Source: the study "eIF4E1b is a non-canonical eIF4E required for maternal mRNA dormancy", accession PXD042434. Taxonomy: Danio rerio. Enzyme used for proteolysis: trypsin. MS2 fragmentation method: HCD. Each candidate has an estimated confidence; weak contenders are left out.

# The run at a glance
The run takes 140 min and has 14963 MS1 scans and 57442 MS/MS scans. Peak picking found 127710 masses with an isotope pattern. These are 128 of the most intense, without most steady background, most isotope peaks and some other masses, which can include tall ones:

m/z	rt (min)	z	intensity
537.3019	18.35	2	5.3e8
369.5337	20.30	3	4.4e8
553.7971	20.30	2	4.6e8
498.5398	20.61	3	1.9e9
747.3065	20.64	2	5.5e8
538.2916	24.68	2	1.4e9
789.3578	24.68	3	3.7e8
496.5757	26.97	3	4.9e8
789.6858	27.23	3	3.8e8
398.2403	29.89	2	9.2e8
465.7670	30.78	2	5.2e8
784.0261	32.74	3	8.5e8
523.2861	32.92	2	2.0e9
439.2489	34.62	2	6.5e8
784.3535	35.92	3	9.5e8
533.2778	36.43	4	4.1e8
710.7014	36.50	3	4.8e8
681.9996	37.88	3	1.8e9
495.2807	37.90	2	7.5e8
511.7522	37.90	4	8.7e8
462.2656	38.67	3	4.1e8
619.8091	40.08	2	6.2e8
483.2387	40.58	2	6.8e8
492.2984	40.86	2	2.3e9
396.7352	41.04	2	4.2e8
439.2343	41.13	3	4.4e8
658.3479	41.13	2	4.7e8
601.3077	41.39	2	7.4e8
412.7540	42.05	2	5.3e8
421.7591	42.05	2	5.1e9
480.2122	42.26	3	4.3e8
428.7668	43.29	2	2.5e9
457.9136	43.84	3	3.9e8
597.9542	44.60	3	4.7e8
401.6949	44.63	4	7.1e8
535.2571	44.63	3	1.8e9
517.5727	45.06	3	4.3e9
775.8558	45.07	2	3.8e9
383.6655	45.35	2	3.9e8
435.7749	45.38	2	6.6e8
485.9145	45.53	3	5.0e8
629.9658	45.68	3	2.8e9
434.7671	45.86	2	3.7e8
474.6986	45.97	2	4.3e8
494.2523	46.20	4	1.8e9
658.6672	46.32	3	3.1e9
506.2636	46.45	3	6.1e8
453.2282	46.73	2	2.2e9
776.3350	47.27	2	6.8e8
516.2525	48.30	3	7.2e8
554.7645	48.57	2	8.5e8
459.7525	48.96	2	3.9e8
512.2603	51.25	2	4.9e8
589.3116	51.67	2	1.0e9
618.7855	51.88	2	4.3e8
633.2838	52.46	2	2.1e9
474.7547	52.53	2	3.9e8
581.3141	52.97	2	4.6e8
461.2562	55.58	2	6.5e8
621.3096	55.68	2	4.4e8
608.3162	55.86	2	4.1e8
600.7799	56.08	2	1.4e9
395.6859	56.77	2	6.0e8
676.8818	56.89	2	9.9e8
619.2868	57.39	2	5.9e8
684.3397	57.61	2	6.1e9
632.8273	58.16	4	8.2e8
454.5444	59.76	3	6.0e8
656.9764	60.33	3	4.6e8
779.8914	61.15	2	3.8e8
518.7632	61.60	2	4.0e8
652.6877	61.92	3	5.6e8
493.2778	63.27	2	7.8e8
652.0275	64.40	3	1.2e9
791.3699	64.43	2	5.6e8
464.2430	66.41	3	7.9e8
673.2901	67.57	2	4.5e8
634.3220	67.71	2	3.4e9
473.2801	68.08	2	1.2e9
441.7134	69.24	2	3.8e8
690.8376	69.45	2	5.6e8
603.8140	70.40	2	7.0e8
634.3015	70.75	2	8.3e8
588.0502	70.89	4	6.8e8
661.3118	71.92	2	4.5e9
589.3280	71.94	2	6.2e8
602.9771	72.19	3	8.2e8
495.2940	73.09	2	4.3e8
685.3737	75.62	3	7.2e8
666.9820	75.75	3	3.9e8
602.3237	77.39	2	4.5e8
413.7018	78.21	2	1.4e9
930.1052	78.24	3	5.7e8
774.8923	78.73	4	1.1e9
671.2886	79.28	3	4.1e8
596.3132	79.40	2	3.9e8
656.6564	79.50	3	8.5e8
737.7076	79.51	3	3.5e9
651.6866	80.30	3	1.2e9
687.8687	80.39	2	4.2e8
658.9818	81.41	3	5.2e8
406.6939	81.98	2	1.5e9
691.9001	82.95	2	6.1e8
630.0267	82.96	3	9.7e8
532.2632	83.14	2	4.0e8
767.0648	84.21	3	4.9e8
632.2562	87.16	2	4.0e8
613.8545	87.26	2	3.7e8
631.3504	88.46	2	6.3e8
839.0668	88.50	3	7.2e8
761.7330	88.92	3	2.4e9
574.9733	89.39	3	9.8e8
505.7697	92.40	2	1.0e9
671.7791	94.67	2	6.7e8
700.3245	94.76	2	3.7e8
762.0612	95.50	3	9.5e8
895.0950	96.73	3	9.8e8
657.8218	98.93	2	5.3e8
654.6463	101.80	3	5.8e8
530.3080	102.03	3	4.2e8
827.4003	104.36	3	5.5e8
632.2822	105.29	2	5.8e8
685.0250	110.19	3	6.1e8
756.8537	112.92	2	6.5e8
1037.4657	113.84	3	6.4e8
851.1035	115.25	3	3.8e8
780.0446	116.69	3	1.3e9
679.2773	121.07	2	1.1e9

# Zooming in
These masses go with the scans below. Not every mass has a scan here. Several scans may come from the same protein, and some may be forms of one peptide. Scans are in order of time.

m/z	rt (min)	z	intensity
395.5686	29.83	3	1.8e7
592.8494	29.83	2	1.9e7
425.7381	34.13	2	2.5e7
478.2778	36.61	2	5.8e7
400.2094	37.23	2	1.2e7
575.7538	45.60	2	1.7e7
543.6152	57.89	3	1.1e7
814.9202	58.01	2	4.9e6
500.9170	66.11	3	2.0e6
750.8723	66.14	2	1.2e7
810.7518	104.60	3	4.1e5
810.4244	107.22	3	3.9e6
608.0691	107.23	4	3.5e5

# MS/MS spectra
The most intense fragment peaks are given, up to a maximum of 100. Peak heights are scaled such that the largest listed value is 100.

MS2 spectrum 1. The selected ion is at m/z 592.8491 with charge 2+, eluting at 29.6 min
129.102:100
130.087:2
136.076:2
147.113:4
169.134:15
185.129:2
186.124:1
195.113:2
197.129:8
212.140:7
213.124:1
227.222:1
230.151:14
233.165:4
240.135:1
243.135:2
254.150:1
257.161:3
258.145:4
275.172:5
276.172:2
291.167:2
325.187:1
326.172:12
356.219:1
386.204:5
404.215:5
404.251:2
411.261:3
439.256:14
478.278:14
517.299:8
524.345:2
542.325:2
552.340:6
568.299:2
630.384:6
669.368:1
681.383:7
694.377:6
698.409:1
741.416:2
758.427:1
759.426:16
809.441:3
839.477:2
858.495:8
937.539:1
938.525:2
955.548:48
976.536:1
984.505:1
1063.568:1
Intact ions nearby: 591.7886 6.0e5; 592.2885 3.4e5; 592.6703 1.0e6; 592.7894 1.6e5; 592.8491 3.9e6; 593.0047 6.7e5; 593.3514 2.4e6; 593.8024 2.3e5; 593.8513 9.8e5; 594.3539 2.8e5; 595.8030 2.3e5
Candidates, best first:
1. TKPVEIIEQK (0.99)
Source protein: Tudor domain-containing 6 (tdrd6, F1R237)
Explained peaks: 147.113 = y1; 275.172 = y2; 404.215 = y3; 517.299 = y4; 630.384 = y5; 759.426 = y6; 858.495 = y7; 955.548 = y8; 478.278 = y8++; 542.325 = y9++; 230.151 = b2; 129.102 = y1-H2O; 130.087 = y1-NH3; 257.161 = y2-H2O; 258.145 = y2-NH3; 386.204 = y3-H2O; 741.416 = y6-H2O; 937.539 = y8-H2O; 938.525 = y8-NH3; 212.140 = b2-H2O; 213.124 = b2-NH3; 169.134 = internal PV-CO; 197.129 = internal PV; 243.135 = internal EI; 326.172 = internal PVE; 356.219 = internal EII; 439.256 = internal PVEI; 552.340 = internal PVEII; 681.383 = internal PVEIIE

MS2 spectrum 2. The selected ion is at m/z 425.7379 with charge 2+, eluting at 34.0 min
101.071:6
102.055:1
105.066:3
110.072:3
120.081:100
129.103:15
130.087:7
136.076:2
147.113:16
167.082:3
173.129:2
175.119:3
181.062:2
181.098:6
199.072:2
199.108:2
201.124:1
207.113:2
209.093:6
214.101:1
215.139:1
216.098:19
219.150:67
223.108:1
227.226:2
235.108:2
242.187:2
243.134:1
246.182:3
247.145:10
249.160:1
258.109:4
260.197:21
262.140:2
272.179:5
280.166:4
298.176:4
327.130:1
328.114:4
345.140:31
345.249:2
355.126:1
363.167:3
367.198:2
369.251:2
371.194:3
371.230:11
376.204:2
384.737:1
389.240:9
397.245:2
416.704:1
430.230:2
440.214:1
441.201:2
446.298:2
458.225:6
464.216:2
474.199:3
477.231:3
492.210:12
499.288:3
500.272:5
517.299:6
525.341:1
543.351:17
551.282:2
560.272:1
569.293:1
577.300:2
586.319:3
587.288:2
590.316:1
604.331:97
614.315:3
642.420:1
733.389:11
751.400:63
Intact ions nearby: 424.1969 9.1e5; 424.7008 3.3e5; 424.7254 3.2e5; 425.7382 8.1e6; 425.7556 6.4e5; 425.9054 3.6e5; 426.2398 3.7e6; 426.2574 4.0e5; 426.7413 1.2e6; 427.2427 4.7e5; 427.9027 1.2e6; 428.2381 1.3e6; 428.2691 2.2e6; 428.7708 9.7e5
Candidates, best first:
1. VFSQELK (0.99)
Source protein: Tudor domain-containing 6 (tdrd6, F1R237)
Explained peaks: 147.113 = y1; 260.197 = y2; 389.240 = y3; 517.299 = y4; 604.331 = y5; 751.400 = y6; 376.204 = y6++; 247.145 = b2; 129.103 = y1-H2O; 130.087 = y1-NH3; 242.187 = y2-H2O; 371.230 = y3-H2O; 499.288 = y4-H2O; 500.272 = y4-NH3; 586.319 = y5-H2O; 733.389 = y6-H2O; 367.198 = y6-H2O++; 219.150 = a2; 207.113 = internal FS-CO; 215.139 = internal EL-CO; 216.098 = internal SQ; 235.108 = internal FS; 243.134 = internal EL; 258.109 = internal QE; 327.130 = internal SQE-H2O; 345.140 = internal SQE; 363.167 = internal FSQ; 371.194 = internal QEL; 458.225 = internal SQEL; 492.210 = internal FSQE; 101.071 = imm. Q; 102.055 = imm. E; 120.081 = imm. F

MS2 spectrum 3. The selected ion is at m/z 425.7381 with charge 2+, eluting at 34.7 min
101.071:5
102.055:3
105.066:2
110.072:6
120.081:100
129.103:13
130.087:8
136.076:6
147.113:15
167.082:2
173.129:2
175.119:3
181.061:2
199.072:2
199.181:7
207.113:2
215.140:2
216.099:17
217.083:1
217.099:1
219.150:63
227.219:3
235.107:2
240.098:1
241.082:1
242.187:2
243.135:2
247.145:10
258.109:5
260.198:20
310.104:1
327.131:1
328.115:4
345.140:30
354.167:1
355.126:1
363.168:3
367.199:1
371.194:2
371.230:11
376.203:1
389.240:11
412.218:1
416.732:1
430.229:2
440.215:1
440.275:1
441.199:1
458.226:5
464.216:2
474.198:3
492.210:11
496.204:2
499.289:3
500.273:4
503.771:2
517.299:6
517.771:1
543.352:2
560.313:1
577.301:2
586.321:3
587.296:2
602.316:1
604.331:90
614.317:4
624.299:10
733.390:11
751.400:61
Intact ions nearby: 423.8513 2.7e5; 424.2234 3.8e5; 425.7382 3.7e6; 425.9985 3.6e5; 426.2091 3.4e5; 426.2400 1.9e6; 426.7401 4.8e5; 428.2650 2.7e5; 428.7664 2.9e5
The same precursor as scan 2. Recurring here: that scan's b2, y1, y2, y3, y4, y5, y6 and y6++.
Candidates, best first:
1. VFSQELK (0.99)
Source protein: Tudor domain-containing 6 (tdrd6, F1R237)
Explained peaks: 147.113 = y1; 260.198 = y2; 389.240 = y3; 517.299 = y4; 604.331 = y5; 751.400 = y6; 376.203 = y6++; 247.145 = b2; 129.103 = y1-H2O; 130.087 = y1-NH3; 242.187 = y2-H2O; 371.230 = y3-H2O; 499.289 = y4-H2O; 500.273 = y4-NH3; 586.321 = y5-H2O; 733.390 = y6-H2O; 367.199 = y6-H2O++; 219.150 = a2; 416.732 = parent-H2O++; 207.113 = internal FS-CO; 215.140 = internal EL-CO; 216.099 = internal SQ; 217.099 = internal FS-H2O; 235.107 = internal FS; 240.098 = internal QE-H2O; 243.135 = internal EL; 258.109 = internal QE; 327.131 = internal SQE-H2O; 345.140 = internal SQE; 363.168 = internal FSQ; 371.194 = internal QEL; 458.226 = internal SQEL; 492.210 = internal FSQE; 101.071 = imm. Q; 102.055 = imm. E; 120.081 = imm. F

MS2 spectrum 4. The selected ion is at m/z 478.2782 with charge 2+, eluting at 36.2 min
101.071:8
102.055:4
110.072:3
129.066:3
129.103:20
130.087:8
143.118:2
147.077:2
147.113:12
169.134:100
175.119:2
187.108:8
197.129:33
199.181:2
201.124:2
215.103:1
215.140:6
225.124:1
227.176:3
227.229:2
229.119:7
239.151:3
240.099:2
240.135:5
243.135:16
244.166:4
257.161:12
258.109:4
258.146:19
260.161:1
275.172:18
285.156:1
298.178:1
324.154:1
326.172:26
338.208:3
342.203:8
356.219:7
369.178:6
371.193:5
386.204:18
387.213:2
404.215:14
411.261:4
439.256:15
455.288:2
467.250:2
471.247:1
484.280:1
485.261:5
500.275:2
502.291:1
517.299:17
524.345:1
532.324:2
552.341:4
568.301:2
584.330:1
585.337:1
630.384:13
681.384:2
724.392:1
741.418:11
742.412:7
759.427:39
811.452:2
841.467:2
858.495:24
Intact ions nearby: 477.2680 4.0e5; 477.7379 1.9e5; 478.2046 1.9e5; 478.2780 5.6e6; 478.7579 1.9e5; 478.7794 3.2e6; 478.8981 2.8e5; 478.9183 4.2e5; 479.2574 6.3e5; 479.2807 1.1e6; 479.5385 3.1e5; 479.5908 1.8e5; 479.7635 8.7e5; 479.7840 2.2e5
Relative to scan 1, this peptide measures about 229.14 Da lighter. Recurring here: scan 1's y1, y2, y3, y4, y5, y6 and y7.
Candidates, best first:
1. PVEIIEQK (0.99)
Source protein: Tudor domain-containing 6 (tdrd6, F1R237)
Explained peaks: 147.113 = y1; 275.172 = y2; 404.215 = y3; 517.299 = y4; 630.384 = y5; 759.427 = y6; 858.495 = y7; 197.129 = b2; 326.172 = b3; 439.256 = b4; 552.341 = b5; 681.384 = b6; 129.103 = y1-H2O; 130.087 = y1-NH3; 257.161 = y2-H2O; 258.146 = y2-NH3; 386.204 = y3-H2O; 500.275 = y4-NH3; 741.418 = y6-H2O; 841.467 = y7-NH3; 169.134 = a2; 298.178 = a3; 411.261 = a4; 524.345 = a5; 199.181 = internal II-CO; 201.124 = internal VE-CO; 215.140 = internal EI-CO; 225.124 = internal EI-H2O; 227.176 = internal II; 229.119 = internal VE; 240.099 = internal EQ-H2O; 243.135 = internal EI; 258.109 = internal EQ; 338.208 = internal EII-H2O; 342.203 = internal VEI; 356.219 = internal EII; 371.193 = internal IEQ; 455.288 = internal VEII; 484.280 = internal IIEQ; 485.261 = internal EIIE; 101.071 = imm. Q; 102.055 = imm. E

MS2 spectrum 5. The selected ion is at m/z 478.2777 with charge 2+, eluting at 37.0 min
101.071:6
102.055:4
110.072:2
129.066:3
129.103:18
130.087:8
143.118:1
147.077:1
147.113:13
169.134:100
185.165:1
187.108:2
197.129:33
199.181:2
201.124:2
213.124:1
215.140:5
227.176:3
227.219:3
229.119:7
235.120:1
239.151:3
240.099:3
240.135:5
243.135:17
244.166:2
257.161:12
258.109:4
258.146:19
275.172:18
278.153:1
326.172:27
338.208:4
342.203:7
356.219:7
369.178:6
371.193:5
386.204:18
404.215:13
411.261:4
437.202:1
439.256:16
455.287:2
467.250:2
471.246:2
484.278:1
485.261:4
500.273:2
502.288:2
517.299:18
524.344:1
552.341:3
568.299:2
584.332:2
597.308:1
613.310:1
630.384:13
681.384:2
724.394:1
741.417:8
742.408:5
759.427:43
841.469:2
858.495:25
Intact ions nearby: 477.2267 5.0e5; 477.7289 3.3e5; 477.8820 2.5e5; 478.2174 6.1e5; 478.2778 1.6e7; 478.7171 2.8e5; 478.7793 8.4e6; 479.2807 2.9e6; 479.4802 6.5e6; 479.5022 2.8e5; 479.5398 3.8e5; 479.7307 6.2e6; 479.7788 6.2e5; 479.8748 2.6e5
The same precursor as scan 4. Shared peaks include that scan's b6, y1, y2, y3, y4, y5, y6 and y7.
Candidates, best first:
1. PVEIIEQK (0.99)
Source protein: Tudor domain-containing 6 (tdrd6, F1R237)
Explained peaks: 147.113 = y1; 275.172 = y2; 404.215 = y3; 517.299 = y4; 630.384 = y5; 759.427 = y6; 858.495 = y7; 197.129 = b2; 326.172 = b3; 439.256 = b4; 552.341 = b5; 681.384 = b6; 129.103 = y1-H2O; 130.087 = y1-NH3; 257.161 = y2-H2O; 258.146 = y2-NH3; 386.204 = y3-H2O; 500.273 = y4-NH3; 741.417 = y6-H2O; 841.469 = y7-NH3; 169.134 = a2; 411.261 = a4; 524.344 = a5; 199.181 = internal II-CO; 201.124 = internal VE-CO; 215.140 = internal EI-CO; 227.176 = internal II; 229.119 = internal VE; 240.099 = internal EQ-H2O; 243.135 = internal EI; 258.109 = internal EQ; 338.208 = internal EII-H2O; 342.203 = internal VEI; 356.219 = internal EII; 371.193 = internal IEQ; 455.287 = internal VEII; 484.278 = internal IIEQ; 485.261 = internal EIIE; 101.071 = imm. Q; 102.055 = imm. E

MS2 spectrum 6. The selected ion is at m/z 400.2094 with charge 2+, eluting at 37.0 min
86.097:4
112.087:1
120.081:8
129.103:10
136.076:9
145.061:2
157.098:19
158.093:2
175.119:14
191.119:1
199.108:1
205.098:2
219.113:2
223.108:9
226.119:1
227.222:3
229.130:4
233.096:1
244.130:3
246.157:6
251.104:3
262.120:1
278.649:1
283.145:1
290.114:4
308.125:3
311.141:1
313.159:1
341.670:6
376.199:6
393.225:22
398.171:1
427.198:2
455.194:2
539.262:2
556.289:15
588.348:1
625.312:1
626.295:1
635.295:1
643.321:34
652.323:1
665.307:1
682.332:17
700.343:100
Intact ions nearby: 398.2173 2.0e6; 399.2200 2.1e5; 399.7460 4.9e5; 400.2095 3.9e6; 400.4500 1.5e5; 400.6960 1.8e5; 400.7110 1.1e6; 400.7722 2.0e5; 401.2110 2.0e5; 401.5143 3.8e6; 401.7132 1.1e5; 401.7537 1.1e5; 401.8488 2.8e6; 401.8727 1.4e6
Candidates, best first:
1. VGSYFAR (0.99)
Source protein: Tudor domain-containing 6 (tdrd6, F1R237)
Explained peaks: 175.119 = y1; 246.157 = y2; 393.225 = y3; 556.289 = y4; 278.649 = y4++; 643.321 = y5; 700.343 = y6; 157.098 = b2; 244.130 = b3; 158.093 = y1-NH3; 229.130 = y2-NH3; 376.199 = y3-NH3; 539.262 = y4-NH3; 625.312 = y5-H2O; 626.295 = y5-NH3; 313.159 = y5-H2O++; 682.332 = y6-H2O; 341.670 = y6-H2O++; 226.119 = b3-H2O; 129.103 = a2; 145.061 = internal GS; 191.119 = internal FA-CO; 219.113 = internal FA; 223.108 = internal SY-CO; 251.104 = internal SY; 283.145 = internal YF-CO; 290.114 = internal GSY-H2O; 308.125 = internal GSY; 311.141 = internal YF; 398.171 = internal SYF; 455.194 = internal GSYF; 112.087 = imm. R-NH3; 120.081 = imm. F; 136.076 = imm. Y

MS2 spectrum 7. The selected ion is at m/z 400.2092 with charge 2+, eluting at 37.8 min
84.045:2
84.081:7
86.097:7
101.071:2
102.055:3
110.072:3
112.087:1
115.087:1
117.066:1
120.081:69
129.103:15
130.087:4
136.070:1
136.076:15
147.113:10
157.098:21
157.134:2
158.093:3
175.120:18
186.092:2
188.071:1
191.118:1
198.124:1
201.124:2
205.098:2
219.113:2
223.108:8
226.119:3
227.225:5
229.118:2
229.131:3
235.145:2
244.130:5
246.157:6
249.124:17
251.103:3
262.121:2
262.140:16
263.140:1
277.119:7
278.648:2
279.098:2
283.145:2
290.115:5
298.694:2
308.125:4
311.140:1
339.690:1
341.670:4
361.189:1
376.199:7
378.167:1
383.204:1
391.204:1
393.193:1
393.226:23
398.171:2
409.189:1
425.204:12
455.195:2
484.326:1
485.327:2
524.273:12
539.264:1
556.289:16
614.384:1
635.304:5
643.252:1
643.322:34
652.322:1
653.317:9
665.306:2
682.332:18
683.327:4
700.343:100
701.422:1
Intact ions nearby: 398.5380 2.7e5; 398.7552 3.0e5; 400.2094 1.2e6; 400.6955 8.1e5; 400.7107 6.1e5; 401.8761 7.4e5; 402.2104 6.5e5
The same precursor as scan 6. Shared peaks include that scan's b3, y1, y2, y3, y4, y4++, y5 and y6.
Candidates, best first:
1. VGSYFAR (0.99)
Source protein: Tudor domain-containing 6 (tdrd6, F1R237)
Explained peaks: 175.120 = y1; 246.157 = y2; 393.226 = y3; 556.289 = y4; 278.648 = y4++; 643.322 = y5; 700.343 = y6; 157.098 = b2; 244.130 = b3; 158.093 = y1-NH3; 229.131 = y2-NH3; 376.199 = y3-NH3; 539.264 = y4-NH3; 682.332 = y6-H2O; 341.670 = y6-H2O++; 226.119 = b3-H2O; 129.103 = a2; 391.204 = parent-H2O++; 191.118 = internal FA-CO; 219.113 = internal FA; 223.108 = internal SY-CO; 251.103 = internal SY; 283.145 = internal YF-CO; 290.115 = internal GSY-H2O; 308.125 = internal GSY; 311.140 = internal YF; 398.171 = internal SYF; 455.195 = internal GSYF; 112.087 = imm. R-NH3; 120.081 = imm. F; 136.076 = imm. Y

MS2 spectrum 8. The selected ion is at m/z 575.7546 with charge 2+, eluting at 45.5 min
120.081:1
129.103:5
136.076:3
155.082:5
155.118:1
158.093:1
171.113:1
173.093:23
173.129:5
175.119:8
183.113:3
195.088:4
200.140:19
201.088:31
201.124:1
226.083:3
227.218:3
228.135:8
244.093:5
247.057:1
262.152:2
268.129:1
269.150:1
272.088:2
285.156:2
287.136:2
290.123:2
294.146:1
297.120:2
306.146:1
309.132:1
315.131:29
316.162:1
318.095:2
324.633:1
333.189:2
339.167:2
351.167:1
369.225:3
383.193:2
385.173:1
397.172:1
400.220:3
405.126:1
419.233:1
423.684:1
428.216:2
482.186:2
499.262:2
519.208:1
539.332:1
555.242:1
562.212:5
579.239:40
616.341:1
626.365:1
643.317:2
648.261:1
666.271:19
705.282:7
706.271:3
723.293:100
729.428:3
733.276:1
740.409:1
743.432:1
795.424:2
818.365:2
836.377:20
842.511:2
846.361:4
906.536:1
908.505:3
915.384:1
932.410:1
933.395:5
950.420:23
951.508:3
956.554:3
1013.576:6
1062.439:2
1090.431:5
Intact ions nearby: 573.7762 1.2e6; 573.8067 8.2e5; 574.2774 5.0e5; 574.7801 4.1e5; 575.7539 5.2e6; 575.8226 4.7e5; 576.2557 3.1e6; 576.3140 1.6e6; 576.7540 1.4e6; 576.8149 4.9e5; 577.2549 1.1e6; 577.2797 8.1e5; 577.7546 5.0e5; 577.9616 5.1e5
Candidates, best first:
1. AENLGSPC[+45.9877]ASR (0.90)
Source protein: Tudor domain-containing 6 (tdrd6, F1R237)
Explained peaks: 175.119 = y1; 262.152 = y2; 333.189 = y3; 482.186 = y4; 579.239 = y5; 290.123 = y5++; 666.271 = y6; 723.293 = y7; 836.377 = y8; 950.420 = y9; 201.088 = b2; 315.131 = b3; 428.216 = b4; 158.093 = y1-NH3; 316.162 = y3-NH3; 562.212 = y5-NH3; 648.261 = y6-H2O; 324.633 = y6-H2O++; 705.282 = y7-H2O; 706.271 = y7-NH3; 818.365 = y8-H2O; 932.410 = y9-H2O; 933.395 = y9-NH3; 1062.439 = y10-NH3; 297.120 = b3-H2O; 555.242 = b6-NH3; 173.093 = a2; 287.136 = a3; 400.220 = a4; 171.113 = internal LG; 200.140 = internal NL-CO; 226.083 = internal EN-H2O; 228.135 = internal NL; 244.093 = internal EN; 247.057 = internal PC[+45.9877]; 285.156 = internal NLG; 318.095 = internal PC[+45.9877]A; 405.126 = internal SPC[+45.9877]A

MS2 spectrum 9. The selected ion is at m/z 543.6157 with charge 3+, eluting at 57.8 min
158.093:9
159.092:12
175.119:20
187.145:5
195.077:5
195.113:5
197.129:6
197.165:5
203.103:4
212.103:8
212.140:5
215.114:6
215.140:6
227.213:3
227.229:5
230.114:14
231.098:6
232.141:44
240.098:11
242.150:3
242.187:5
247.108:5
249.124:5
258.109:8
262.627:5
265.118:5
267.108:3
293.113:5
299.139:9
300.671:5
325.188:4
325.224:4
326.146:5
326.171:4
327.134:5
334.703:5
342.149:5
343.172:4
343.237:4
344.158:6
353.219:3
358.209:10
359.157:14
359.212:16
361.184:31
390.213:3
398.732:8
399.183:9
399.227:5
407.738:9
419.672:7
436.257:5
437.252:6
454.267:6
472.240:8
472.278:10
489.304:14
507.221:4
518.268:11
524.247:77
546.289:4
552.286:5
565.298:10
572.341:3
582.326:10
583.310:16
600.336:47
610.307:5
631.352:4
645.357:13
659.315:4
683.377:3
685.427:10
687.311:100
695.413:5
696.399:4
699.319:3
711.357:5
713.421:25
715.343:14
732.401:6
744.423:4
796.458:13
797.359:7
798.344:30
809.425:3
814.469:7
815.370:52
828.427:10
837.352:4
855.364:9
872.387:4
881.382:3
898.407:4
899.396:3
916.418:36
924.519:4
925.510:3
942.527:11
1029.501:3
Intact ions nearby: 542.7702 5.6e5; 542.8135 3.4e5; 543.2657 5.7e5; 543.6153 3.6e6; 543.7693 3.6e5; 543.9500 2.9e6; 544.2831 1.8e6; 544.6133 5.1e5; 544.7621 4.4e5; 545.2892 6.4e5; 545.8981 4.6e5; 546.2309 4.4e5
Candidates, best first:
1. KLTEQITQYYEGR (0.99)
Source protein: Tudor domain-containing 6 (tdrd6, F1R237)
Explained peaks: 175.119 = y1; 232.141 = y2; 361.184 = y3; 524.247 = y4; 262.627 = y4++; 687.311 = y5; 344.158 = y5++; 815.370 = y6; 916.418 = y7; 1029.501 = y8; 242.187 = b2; 343.237 = b3; 472.278 = b4; 600.336 = b5; 300.671 = b5++; 713.421 = b6; 814.469 = b7; 407.738 = b7++; 942.527 = b8; 158.093 = y1-NH3; 215.114 = y2-NH3; 343.172 = y3-H2O; 507.221 = y4-NH3; 797.359 = y6-H2O; 798.344 = y6-NH3; 399.183 = y6-H2O++; 898.407 = y7-H2O; 899.396 = y7-NH3; 325.224 = b3-H2O; 454.267 = b4-H2O; 582.326 = b5-H2O; 583.310 = b5-NH3; 695.413 = b6-H2O; 696.399 = b6-NH3; 796.458 = b7-H2O; 398.732 = b7-H2O++; 399.227 = b7-NH3++; 924.519 = b8-H2O; 572.341 = a5; 685.427 = a6; 187.145 = internal LT-CO; 197.129 = internal LT-H2O; 203.103 = internal TE-CO; 212.103 = internal TQ-H2O; 215.140 = internal LT; 230.114 = internal TQ; 231.098 = internal TE; 240.098 = internal EQ-H2O; 242.150 = internal QI; 258.109 = internal EQ; 265.118 = internal YE-CO; 293.113 = internal YE; 299.139 = internal YY-CO; 327.134 = internal YY; 359.157 = internal TEQ; 472.240 = internal LTEQ

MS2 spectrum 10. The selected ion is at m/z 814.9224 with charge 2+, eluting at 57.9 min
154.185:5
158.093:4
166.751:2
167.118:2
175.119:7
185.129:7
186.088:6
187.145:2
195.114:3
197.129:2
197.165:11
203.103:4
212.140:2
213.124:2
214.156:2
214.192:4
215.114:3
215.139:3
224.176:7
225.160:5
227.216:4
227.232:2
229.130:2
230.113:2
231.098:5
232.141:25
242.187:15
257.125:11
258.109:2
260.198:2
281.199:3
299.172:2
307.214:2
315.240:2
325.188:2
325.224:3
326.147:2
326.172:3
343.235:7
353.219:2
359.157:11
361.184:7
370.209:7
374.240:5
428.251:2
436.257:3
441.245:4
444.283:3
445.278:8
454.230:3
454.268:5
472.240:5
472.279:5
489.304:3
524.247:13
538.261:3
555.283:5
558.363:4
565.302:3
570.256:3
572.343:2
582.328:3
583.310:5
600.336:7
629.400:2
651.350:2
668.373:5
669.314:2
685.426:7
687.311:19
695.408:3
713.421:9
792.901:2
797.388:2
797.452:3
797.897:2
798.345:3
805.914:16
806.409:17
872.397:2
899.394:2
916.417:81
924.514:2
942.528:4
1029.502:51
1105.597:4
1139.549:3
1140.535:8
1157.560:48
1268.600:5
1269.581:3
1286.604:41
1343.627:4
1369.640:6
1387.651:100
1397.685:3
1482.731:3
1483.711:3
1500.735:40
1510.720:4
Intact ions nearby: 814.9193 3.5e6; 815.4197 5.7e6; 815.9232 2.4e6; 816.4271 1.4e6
Same neutral mass as scan 9, in a different charge state and at about the same time. Shared peaks include that scan's b8, y1, y2, y3, y4, y5, y7 and y8.
Candidates, best first:
1. KLTEQITQYYEGR (0.99)
Source protein: Tudor domain-containing 6 (tdrd6, F1R237)
Explained peaks: 175.119 = y1; 232.141 = y2; 361.184 = y3; 524.247 = y4; 687.311 = y5; 916.417 = y7; 1029.502 = y8; 1157.560 = y9; 1286.604 = y10; 1387.651 = y11; 1500.735 = y12; 242.187 = b2; 343.235 = b3; 472.279 = b4; 600.336 = b5; 713.421 = b6; 942.528 = b8; 1105.597 = b9; 1397.685 = b11; 158.093 = y1-NH3; 215.114 = y2-NH3; 798.345 = y6-NH3; 899.394 = y7-NH3; 1139.549 = y9-H2O; 1140.535 = y9-NH3; 1268.600 = y10-H2O; 1269.581 = y10-NH3; 1369.640 = y11-H2O; 1482.731 = y12-H2O; 1483.711 = y12-NH3; 224.176 = b2-H2O; 225.160 = b2-NH3; 325.224 = b3-H2O; 454.268 = b4-H2O; 582.328 = b5-H2O; 583.310 = b5-NH3; 695.408 = b6-H2O; 924.514 = b8-H2O; 214.192 = a2; 315.240 = a3; 444.283 = a4; 572.343 = a5; 685.426 = a6; 805.914 = parent-H2O++; 806.409 = parent-NH3++; 187.145 = internal LT-CO; 197.129 = internal LT-H2O; 203.103 = internal TE-CO; 215.139 = internal LT; 230.113 = internal TQ; 231.098 = internal TE; 258.109 = internal EQ; 359.157 = internal TEQ; 472.240 = internal LTEQ

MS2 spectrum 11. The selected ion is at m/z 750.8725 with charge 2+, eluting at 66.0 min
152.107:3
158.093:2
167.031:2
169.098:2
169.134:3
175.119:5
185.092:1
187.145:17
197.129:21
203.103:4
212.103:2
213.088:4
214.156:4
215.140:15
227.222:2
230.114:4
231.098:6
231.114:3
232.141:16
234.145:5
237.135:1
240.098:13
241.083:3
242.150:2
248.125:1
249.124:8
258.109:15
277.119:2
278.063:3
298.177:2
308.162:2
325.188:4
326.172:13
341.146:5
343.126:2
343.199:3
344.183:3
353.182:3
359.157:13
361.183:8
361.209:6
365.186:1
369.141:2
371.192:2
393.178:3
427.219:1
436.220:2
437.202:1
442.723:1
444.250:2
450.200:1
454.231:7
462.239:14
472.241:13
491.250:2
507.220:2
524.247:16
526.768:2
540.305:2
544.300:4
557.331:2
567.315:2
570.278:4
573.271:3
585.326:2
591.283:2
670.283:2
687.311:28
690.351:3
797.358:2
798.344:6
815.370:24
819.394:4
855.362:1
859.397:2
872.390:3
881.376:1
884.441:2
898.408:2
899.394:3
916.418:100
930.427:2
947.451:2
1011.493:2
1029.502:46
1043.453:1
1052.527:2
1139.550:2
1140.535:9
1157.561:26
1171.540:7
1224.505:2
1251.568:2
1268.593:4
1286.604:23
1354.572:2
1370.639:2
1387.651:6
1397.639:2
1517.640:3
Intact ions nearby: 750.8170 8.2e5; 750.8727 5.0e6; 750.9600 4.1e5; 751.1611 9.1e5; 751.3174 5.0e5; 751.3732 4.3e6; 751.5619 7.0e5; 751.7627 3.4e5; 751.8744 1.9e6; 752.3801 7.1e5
Compared with scan 9, this peptide measures about 128.09 Da lighter. Shared peaks include scan 9's y1, y2, y3, y4, y5, y6, y7 and y8. Shifted by that mass: that scan's b3 to 215.140 (b2 here), b4 to 344.183 (b3 here), b5 to 472.241 (b4 here), b6 to 585.326 (b5 here).
Candidates, best first:
1. LTEQITQYYEGR (0.99)
Source protein: Tudor domain-containing 6 (tdrd6, F1R237)
Explained peaks: 175.119 = y1; 232.141 = y2; 361.183 = y3; 524.247 = y4; 687.311 = y5; 815.370 = y6; 916.418 = y7; 1029.502 = y8; 1157.561 = y9; 1286.604 = y10; 1387.651 = y11; 215.140 = b2; 344.183 = b3; 472.241 = b4; 585.326 = b5; 158.093 = y1-NH3; 507.220 = y4-NH3; 670.283 = y5-NH3; 797.358 = y6-H2O; 798.344 = y6-NH3; 898.408 = y7-H2O; 899.394 = y7-NH3; 450.200 = y7-NH3++; 1011.493 = y8-H2O; 1139.550 = y9-H2O; 570.278 = y9-H2O++; 1268.593 = y10-H2O; 197.129 = b2-H2O; 326.172 = b3-H2O; 454.231 = b4-H2O; 567.315 = b5-H2O; 187.145 = a2; 444.250 = a4; 557.331 = a5; 203.103 = internal TE-CO; 212.103 = internal TQ-H2O; 213.088 = internal TE-H2O; 214.156 = internal QI-CO; 230.114 = internal TQ; 231.098 = internal TE; 240.098 = internal EQ-H2O; 242.150 = internal QI; 258.109 = internal EQ; 325.188 = internal QIT-H2O; 341.146 = internal TEQ-H2O; 343.199 = internal QIT; 353.182 = internal EQI-H2O; 359.157 = internal TEQ; 371.192 = internal EQI; 393.178 = internal TQY

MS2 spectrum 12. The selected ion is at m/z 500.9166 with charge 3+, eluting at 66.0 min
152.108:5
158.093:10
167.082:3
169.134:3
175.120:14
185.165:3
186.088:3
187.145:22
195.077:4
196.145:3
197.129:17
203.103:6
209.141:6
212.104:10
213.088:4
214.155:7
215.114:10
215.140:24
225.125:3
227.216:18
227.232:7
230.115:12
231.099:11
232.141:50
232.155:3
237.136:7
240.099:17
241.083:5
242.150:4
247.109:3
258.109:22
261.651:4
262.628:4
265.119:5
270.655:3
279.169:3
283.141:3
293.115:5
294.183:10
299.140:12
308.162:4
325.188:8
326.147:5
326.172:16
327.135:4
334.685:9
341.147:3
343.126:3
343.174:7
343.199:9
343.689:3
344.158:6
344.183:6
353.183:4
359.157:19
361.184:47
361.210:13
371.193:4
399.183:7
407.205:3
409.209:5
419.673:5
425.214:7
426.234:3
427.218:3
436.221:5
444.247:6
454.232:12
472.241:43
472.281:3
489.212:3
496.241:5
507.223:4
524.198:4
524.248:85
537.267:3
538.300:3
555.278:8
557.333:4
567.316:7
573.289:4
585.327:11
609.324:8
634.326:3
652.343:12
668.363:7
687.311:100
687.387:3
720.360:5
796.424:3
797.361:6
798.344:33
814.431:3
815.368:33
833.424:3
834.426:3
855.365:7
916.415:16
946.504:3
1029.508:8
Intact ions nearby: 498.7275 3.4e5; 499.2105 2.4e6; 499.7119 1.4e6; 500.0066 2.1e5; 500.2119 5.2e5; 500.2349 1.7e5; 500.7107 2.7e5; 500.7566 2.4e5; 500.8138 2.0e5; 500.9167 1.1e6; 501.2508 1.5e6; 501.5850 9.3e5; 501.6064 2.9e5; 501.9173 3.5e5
The same neutral mass as scan 11, in a different charge state and at about the same time. The peaks in common include scan 11's y1, y2, y3, y4, y5, y6, y7 and y8.
Candidates, best first:
1. LTEQITQYYEGR (0.99)
Source protein: Tudor domain-containing 6 (tdrd6, F1R237)
Explained peaks: 175.120 = y1; 232.141 = y2; 361.184 = y3; 524.248 = y4; 262.628 = y4++; 687.311 = y5; 344.158 = y5++; 815.368 = y6; 916.415 = y7; 1029.508 = y8; 215.140 = b2; 344.183 = b3; 472.241 = b4; 585.327 = b5; 814.431 = b7; 158.093 = y1-NH3; 215.114 = y2-NH3; 343.174 = y3-H2O; 507.223 = y4-NH3; 797.361 = y6-H2O; 798.344 = y6-NH3; 399.183 = y6-H2O++; 197.129 = b2-H2O; 326.172 = b3-H2O; 454.232 = b4-H2O; 567.316 = b5-H2O; 668.363 = b6-H2O; 796.424 = b7-H2O; 187.145 = a2; 444.247 = a4; 557.333 = a5; 203.103 = internal TE-CO; 212.104 = internal TQ-H2O; 213.088 = internal TE-H2O; 214.155 = internal QI-CO; 230.115 = internal TQ; 231.099 = internal TE; 240.099 = internal EQ-H2O; 242.150 = internal QI; 258.109 = internal EQ; 265.119 = internal YE-CO; 293.115 = internal YE; 299.140 = internal YY-CO; 325.188 = internal QIT-H2O; 327.135 = internal YY; 341.147 = internal TEQ-H2O; 343.199 = internal QIT; 353.183 = internal EQI-H2O; 359.157 = internal TEQ; 371.193 = internal EQI

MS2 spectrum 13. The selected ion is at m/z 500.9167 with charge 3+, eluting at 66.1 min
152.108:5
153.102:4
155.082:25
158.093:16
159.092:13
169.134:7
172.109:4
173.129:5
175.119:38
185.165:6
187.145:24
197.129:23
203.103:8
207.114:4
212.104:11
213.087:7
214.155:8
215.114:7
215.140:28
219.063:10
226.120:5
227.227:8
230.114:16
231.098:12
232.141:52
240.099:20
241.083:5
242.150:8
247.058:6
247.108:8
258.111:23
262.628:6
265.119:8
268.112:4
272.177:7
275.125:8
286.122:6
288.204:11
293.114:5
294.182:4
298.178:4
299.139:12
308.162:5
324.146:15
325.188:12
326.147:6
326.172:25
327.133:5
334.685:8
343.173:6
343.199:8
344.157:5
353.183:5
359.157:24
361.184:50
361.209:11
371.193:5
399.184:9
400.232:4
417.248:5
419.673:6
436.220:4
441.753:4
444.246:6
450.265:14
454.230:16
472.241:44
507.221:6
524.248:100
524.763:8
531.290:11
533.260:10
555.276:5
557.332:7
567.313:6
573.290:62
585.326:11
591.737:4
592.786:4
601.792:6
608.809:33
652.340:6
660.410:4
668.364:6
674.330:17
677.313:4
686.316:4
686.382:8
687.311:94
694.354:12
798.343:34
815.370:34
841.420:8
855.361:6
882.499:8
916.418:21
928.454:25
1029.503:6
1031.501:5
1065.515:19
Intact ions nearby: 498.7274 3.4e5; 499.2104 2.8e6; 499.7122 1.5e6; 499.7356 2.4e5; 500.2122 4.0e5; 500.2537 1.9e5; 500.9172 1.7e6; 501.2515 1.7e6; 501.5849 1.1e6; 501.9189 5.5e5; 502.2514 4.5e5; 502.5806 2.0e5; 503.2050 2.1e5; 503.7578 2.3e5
The same precursor as scan 12 and at about the same time. The peaks in common include scan 12's y3, y4, y4++, y5, y5++, y6, y7 and y8.
Candidates, best first:
1. LTEQITQYYEGR (0.98)
Source protein: Tudor domain-containing 6 (tdrd6, F1R237)
Explained peaks: 175.119 = y1; 232.141 = y2; 361.184 = y3; 524.248 = y4; 262.628 = y4++; 687.311 = y5; 344.157 = y5++; 815.370 = y6; 916.418 = y7; 1029.503 = y8; 215.140 = b2; 472.241 = b4; 585.326 = b5; 158.093 = y1-NH3; 215.114 = y2-NH3; 343.173 = y3-H2O; 507.221 = y4-NH3; 798.343 = y6-NH3; 399.184 = y6-H2O++; 197.129 = b2-H2O; 326.172 = b3-H2O; 454.230 = b4-H2O; 567.313 = b5-H2O; 668.364 = b6-H2O; 187.145 = a2; 444.246 = a4; 557.332 = a5; 203.103 = internal TE-CO; 212.104 = internal TQ-H2O; 213.087 = internal TE-H2O; 214.155 = internal QI-CO; 230.114 = internal TQ; 231.098 = internal TE; 240.099 = internal EQ-H2O; 242.150 = internal QI; 258.111 = internal EQ; 265.119 = internal YE-CO; 293.114 = internal YE; 299.139 = internal YY-CO; 325.188 = internal QIT-H2O; 327.133 = internal YY; 343.199 = internal QIT; 353.183 = internal EQI-H2O; 359.157 = internal TEQ; 371.193 = internal EQI

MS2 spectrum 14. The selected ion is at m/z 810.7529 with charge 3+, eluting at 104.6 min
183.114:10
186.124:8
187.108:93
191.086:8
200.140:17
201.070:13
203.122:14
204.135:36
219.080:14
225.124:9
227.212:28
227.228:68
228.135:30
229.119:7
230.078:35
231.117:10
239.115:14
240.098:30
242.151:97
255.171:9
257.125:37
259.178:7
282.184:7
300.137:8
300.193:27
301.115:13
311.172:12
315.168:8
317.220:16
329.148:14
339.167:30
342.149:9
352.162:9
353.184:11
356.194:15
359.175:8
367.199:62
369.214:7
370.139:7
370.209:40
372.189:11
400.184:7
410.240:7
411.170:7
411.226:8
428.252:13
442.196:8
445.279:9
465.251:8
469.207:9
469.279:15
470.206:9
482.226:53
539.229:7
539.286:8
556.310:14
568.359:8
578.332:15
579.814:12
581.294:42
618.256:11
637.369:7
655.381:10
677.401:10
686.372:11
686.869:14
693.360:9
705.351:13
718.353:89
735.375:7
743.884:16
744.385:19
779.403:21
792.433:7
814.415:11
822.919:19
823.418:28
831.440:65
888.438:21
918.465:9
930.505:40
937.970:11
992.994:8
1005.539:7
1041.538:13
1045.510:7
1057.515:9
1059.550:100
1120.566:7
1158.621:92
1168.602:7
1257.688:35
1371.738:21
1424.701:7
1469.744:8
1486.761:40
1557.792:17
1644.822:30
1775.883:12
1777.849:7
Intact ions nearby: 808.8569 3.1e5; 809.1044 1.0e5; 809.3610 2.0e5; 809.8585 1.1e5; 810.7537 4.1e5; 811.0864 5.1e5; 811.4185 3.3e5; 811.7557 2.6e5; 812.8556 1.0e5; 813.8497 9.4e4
Candidates, best first:
1. SVLQQVMSAN(deam)NVVEVLHVDYGK (0.85)
2. SVLQQVMSANN(deam)VVEVLHVDYGK (0.10)
Source protein: Tudor domain-containing 6 (tdrd6, F1R237)
Explained peaks for the leading candidate: 204.135 = y2; 367.199 = y3; 482.226 = y4; 581.294 = y5; 718.353 = y6; 831.440 = y7; 930.505 = y8; 1059.550 = y9; 1158.621 = y10; 579.814 = y10++; 1257.688 = y11; 1371.738 = y12; 686.372 = y12++; 1486.761 = y13; 743.884 = y13++; 1557.792 = y14; 779.403 = y14++; 1644.822 = y15; 822.919 = y15++; 1775.883 = y16; 888.438 = y16++; 937.970 = y17++; 187.108 = b2; 300.193 = b3; 428.252 = b4; 556.310 = b5; 655.381 = b6; 186.124 = y2-H2O; 814.415 = y7-NH3; 1041.538 = y9-H2O; 1469.744 = y13-NH3; 735.375 = y13-NH3++; 992.994 = y18-H2O++; 1057.515 = y19-NH3++; 282.184 = b3-H2O; 410.240 = b4-H2O; 411.226 = b4-NH3; 539.286 = b5-NH3; 637.369 = b6-H2O; 191.086 = internal MS-CO; 200.140 = internal QV-CO; 201.070 = internal MS-H2O; 203.122 = internal VM-CO; 219.080 = internal MS; 228.135 = internal QV; 229.119 = internal VE; 230.078 = internal N(deam)N; 231.117 = internal VM; 242.151 = internal LQ; 257.125 = internal QQ; 301.115 = internal AN(deam)N; 329.148 = internal N(deam)NV; 352.162 = internal HVD; 356.194 = internal QQV; 359.175 = internal QVM; 370.209 = internal LQQ; 400.184 = internal AN(deam)NV; 465.251 = internal LHVD; 469.279 = internal VLQQ; 686.869 = y12++ isotope; 744.385 = y13++ isotope; 823.418 = y15++ isotope

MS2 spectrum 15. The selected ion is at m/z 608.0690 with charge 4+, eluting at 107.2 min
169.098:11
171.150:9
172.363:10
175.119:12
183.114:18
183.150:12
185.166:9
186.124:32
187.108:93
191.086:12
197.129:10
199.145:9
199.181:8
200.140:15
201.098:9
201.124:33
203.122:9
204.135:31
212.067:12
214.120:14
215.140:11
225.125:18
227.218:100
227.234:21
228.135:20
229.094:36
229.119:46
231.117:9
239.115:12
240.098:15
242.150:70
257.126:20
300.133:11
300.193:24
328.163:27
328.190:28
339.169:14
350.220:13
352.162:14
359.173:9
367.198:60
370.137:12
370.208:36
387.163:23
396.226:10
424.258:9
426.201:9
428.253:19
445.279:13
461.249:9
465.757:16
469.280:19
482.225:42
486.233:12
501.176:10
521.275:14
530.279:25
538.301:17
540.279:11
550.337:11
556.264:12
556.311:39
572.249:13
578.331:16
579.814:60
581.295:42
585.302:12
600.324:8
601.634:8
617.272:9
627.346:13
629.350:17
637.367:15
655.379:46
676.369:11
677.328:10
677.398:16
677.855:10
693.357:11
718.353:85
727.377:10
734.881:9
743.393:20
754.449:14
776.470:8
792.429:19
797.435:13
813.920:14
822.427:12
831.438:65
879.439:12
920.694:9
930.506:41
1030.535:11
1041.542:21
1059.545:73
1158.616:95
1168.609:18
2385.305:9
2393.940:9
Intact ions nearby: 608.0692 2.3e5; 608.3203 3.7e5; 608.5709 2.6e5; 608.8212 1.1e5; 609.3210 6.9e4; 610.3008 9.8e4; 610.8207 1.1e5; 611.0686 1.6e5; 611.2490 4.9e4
Relative to scan 14, the neutral mass is about 0.99 Da lighter. Shared peaks include that scan's y4, y5, y6, y7, y8, y9, y10 and y10++. Shifted by that mass, divided by the ion's charge: scan 14's y13++ to 743.393, y15++ to 822.427.
Candidates, best first:
1. SVLQQVMSANNVVEVLHVDYGK (0.99)
Source protein: Tudor domain-containing 6 (tdrd6, F1R237)
Explained peaks: 204.135 = y2; 367.198 = y3; 482.225 = y4; 581.295 = y5; 718.353 = y6; 831.438 = y7; 930.506 = y8; 465.757 = y8++; 1059.545 = y9; 530.279 = y9++; 1158.616 = y10; 579.814 = y10++; 629.350 = y11++; 743.393 = y13++; 822.427 = y15++; 187.108 = b2; 300.193 = b3; 428.253 = b4; 556.311 = b5; 655.379 = b6; 186.124 = y2-H2O; 1041.542 = y9-H2O; 521.275 = y9-H2O++; 677.855 = y12-NH3++; 734.881 = y13-NH3++; 813.920 = y15-NH3++; 879.439 = y16-NH3++; 169.098 = b2-H2O; 538.301 = b5-H2O; 637.367 = b6-H2O; 171.150 = internal VV-CO; 199.145 = internal VV; 200.140 = internal QV-CO; 201.098 = internal NN-CO; 201.124 = internal VE-CO; 203.122 = internal VM-CO; 214.120 = internal NV; 228.135 = internal QV; 229.094 = internal NN; 229.119 = internal VE; 231.117 = internal VM; 242.150 = internal LQ; 257.126 = internal QQ; 300.133 = internal ANN; 328.163 = internal NNV; 328.190 = internal VVE; 350.220 = internal VLH; 352.162 = internal HVD; 359.173 = internal QVM; 370.208 = internal LQQ; 387.163 = internal SANN; 469.280 = internal VLQQ

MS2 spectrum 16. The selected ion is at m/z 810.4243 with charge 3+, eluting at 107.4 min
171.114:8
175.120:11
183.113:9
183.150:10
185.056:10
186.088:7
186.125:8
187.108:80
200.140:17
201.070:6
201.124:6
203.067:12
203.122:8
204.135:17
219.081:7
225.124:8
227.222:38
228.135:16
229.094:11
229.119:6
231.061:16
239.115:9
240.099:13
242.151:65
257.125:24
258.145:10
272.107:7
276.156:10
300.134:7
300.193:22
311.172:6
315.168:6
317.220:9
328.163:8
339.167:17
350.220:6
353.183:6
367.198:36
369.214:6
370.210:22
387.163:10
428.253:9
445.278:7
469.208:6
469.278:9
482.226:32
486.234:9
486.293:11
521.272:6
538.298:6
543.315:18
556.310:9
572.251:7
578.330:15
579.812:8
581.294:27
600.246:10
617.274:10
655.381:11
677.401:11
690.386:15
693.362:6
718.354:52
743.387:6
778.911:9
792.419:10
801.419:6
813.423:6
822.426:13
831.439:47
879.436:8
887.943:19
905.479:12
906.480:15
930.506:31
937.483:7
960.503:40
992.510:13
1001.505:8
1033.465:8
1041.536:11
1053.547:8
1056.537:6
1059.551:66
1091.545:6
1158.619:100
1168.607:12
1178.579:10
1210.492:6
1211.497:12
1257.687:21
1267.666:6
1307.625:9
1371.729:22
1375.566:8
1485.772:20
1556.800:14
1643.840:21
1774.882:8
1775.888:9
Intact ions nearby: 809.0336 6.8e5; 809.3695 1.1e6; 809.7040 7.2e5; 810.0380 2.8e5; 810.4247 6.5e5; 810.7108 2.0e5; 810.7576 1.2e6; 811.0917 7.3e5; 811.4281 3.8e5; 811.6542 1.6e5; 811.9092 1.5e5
The same neutral mass as scan 15, at another charge and at about the same time. The peaks in common include that scan's y6, y7, y8, y9, y10, y10++, y13++ and y15++.
Candidates, best first:
1. SVLQQVMSANNVVEVLHVDYGK (0.99)
Source protein: Tudor domain-containing 6 (tdrd6, F1R237)
Explained peaks: 204.135 = y2; 367.198 = y3; 482.226 = y4; 581.294 = y5; 718.354 = y6; 831.439 = y7; 930.506 = y8; 1059.551 = y9; 1158.619 = y10; 579.812 = y10++; 1257.687 = y11; 1371.729 = y12; 1485.772 = y13; 743.387 = y13++; 1556.800 = y14; 778.911 = y14++; 1643.840 = y15; 822.426 = y15++; 1774.882 = y16; 887.943 = y16++; 937.483 = y17++; 1001.505 = y18++; 187.108 = b2; 300.193 = b3; 428.253 = b4; 556.310 = b5; 655.381 = b6; 186.125 = y2-H2O; 813.423 = y7-H2O; 1041.536 = y9-H2O; 521.272 = y9-H2O++; 879.436 = y16-NH3++; 992.510 = y18-H2O++; 1056.537 = y19-H2O++; 538.298 = b5-H2O; 186.088 = internal AN; 200.140 = internal QV-CO; 201.070 = internal MS-H2O; 201.124 = internal VE-CO; 219.081 = internal MS; 228.135 = internal QV; 229.094 = internal NN; 229.119 = internal VE; 242.151 = internal LQ; 257.125 = internal QQ; 300.134 = internal ANN; 328.163 = internal NNV; 350.220 = internal VLH; 370.210 = internal LQQ; 387.163 = internal SANN; 469.278 = internal VLQQ; 1775.888 = y16 isotope
Further peaks fit a co-eluting peptide: DDIEDEHLQDYFSQFGPIEK (3+, m/z 809.03): 231.061 = b2; 276.156 = y2; 486.293 = y4; 543.315 = y5; 690.386 = y6; 905.479 = y8; 1210.492 = b10

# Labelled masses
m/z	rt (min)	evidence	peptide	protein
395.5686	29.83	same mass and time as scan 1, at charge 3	TKPVEIIEQK	tdrd6
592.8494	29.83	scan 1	TKPVEIIEQK	tdrd6
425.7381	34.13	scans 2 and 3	VFSQELK	tdrd6
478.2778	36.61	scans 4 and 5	PVEIIEQK	tdrd6
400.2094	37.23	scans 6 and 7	VGSYFAR	tdrd6
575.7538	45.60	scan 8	AENLGSPC[+45.9877]ASR	tdrd6
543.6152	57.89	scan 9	KLTEQITQYYEGR	tdrd6
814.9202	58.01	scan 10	KLTEQITQYYEGR	tdrd6
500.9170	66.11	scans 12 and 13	LTEQITQYYEGR	tdrd6
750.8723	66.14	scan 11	LTEQITQYYEGR	tdrd6
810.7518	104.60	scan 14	SVLQQVMSAN(deam)NVVEVLHVDYGK (site uncertain)	tdrd6
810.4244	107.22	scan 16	SVLQQVMSANNVVEVLHVDYGK	tdrd6
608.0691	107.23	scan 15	SVLQQVMSANNVVEVLHVDYGK	tdrd6

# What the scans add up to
- Scans 1, 2, 3, 4, 5, 6, 7, 8, 9, 10, 11, 12, 13, 14, 15 and 16: 8 peptides of Tudor domain-containing 6 (tdrd6, F1R237). These scans cover residues 219-228, 264-301 and 310-331 of its 2117 residues.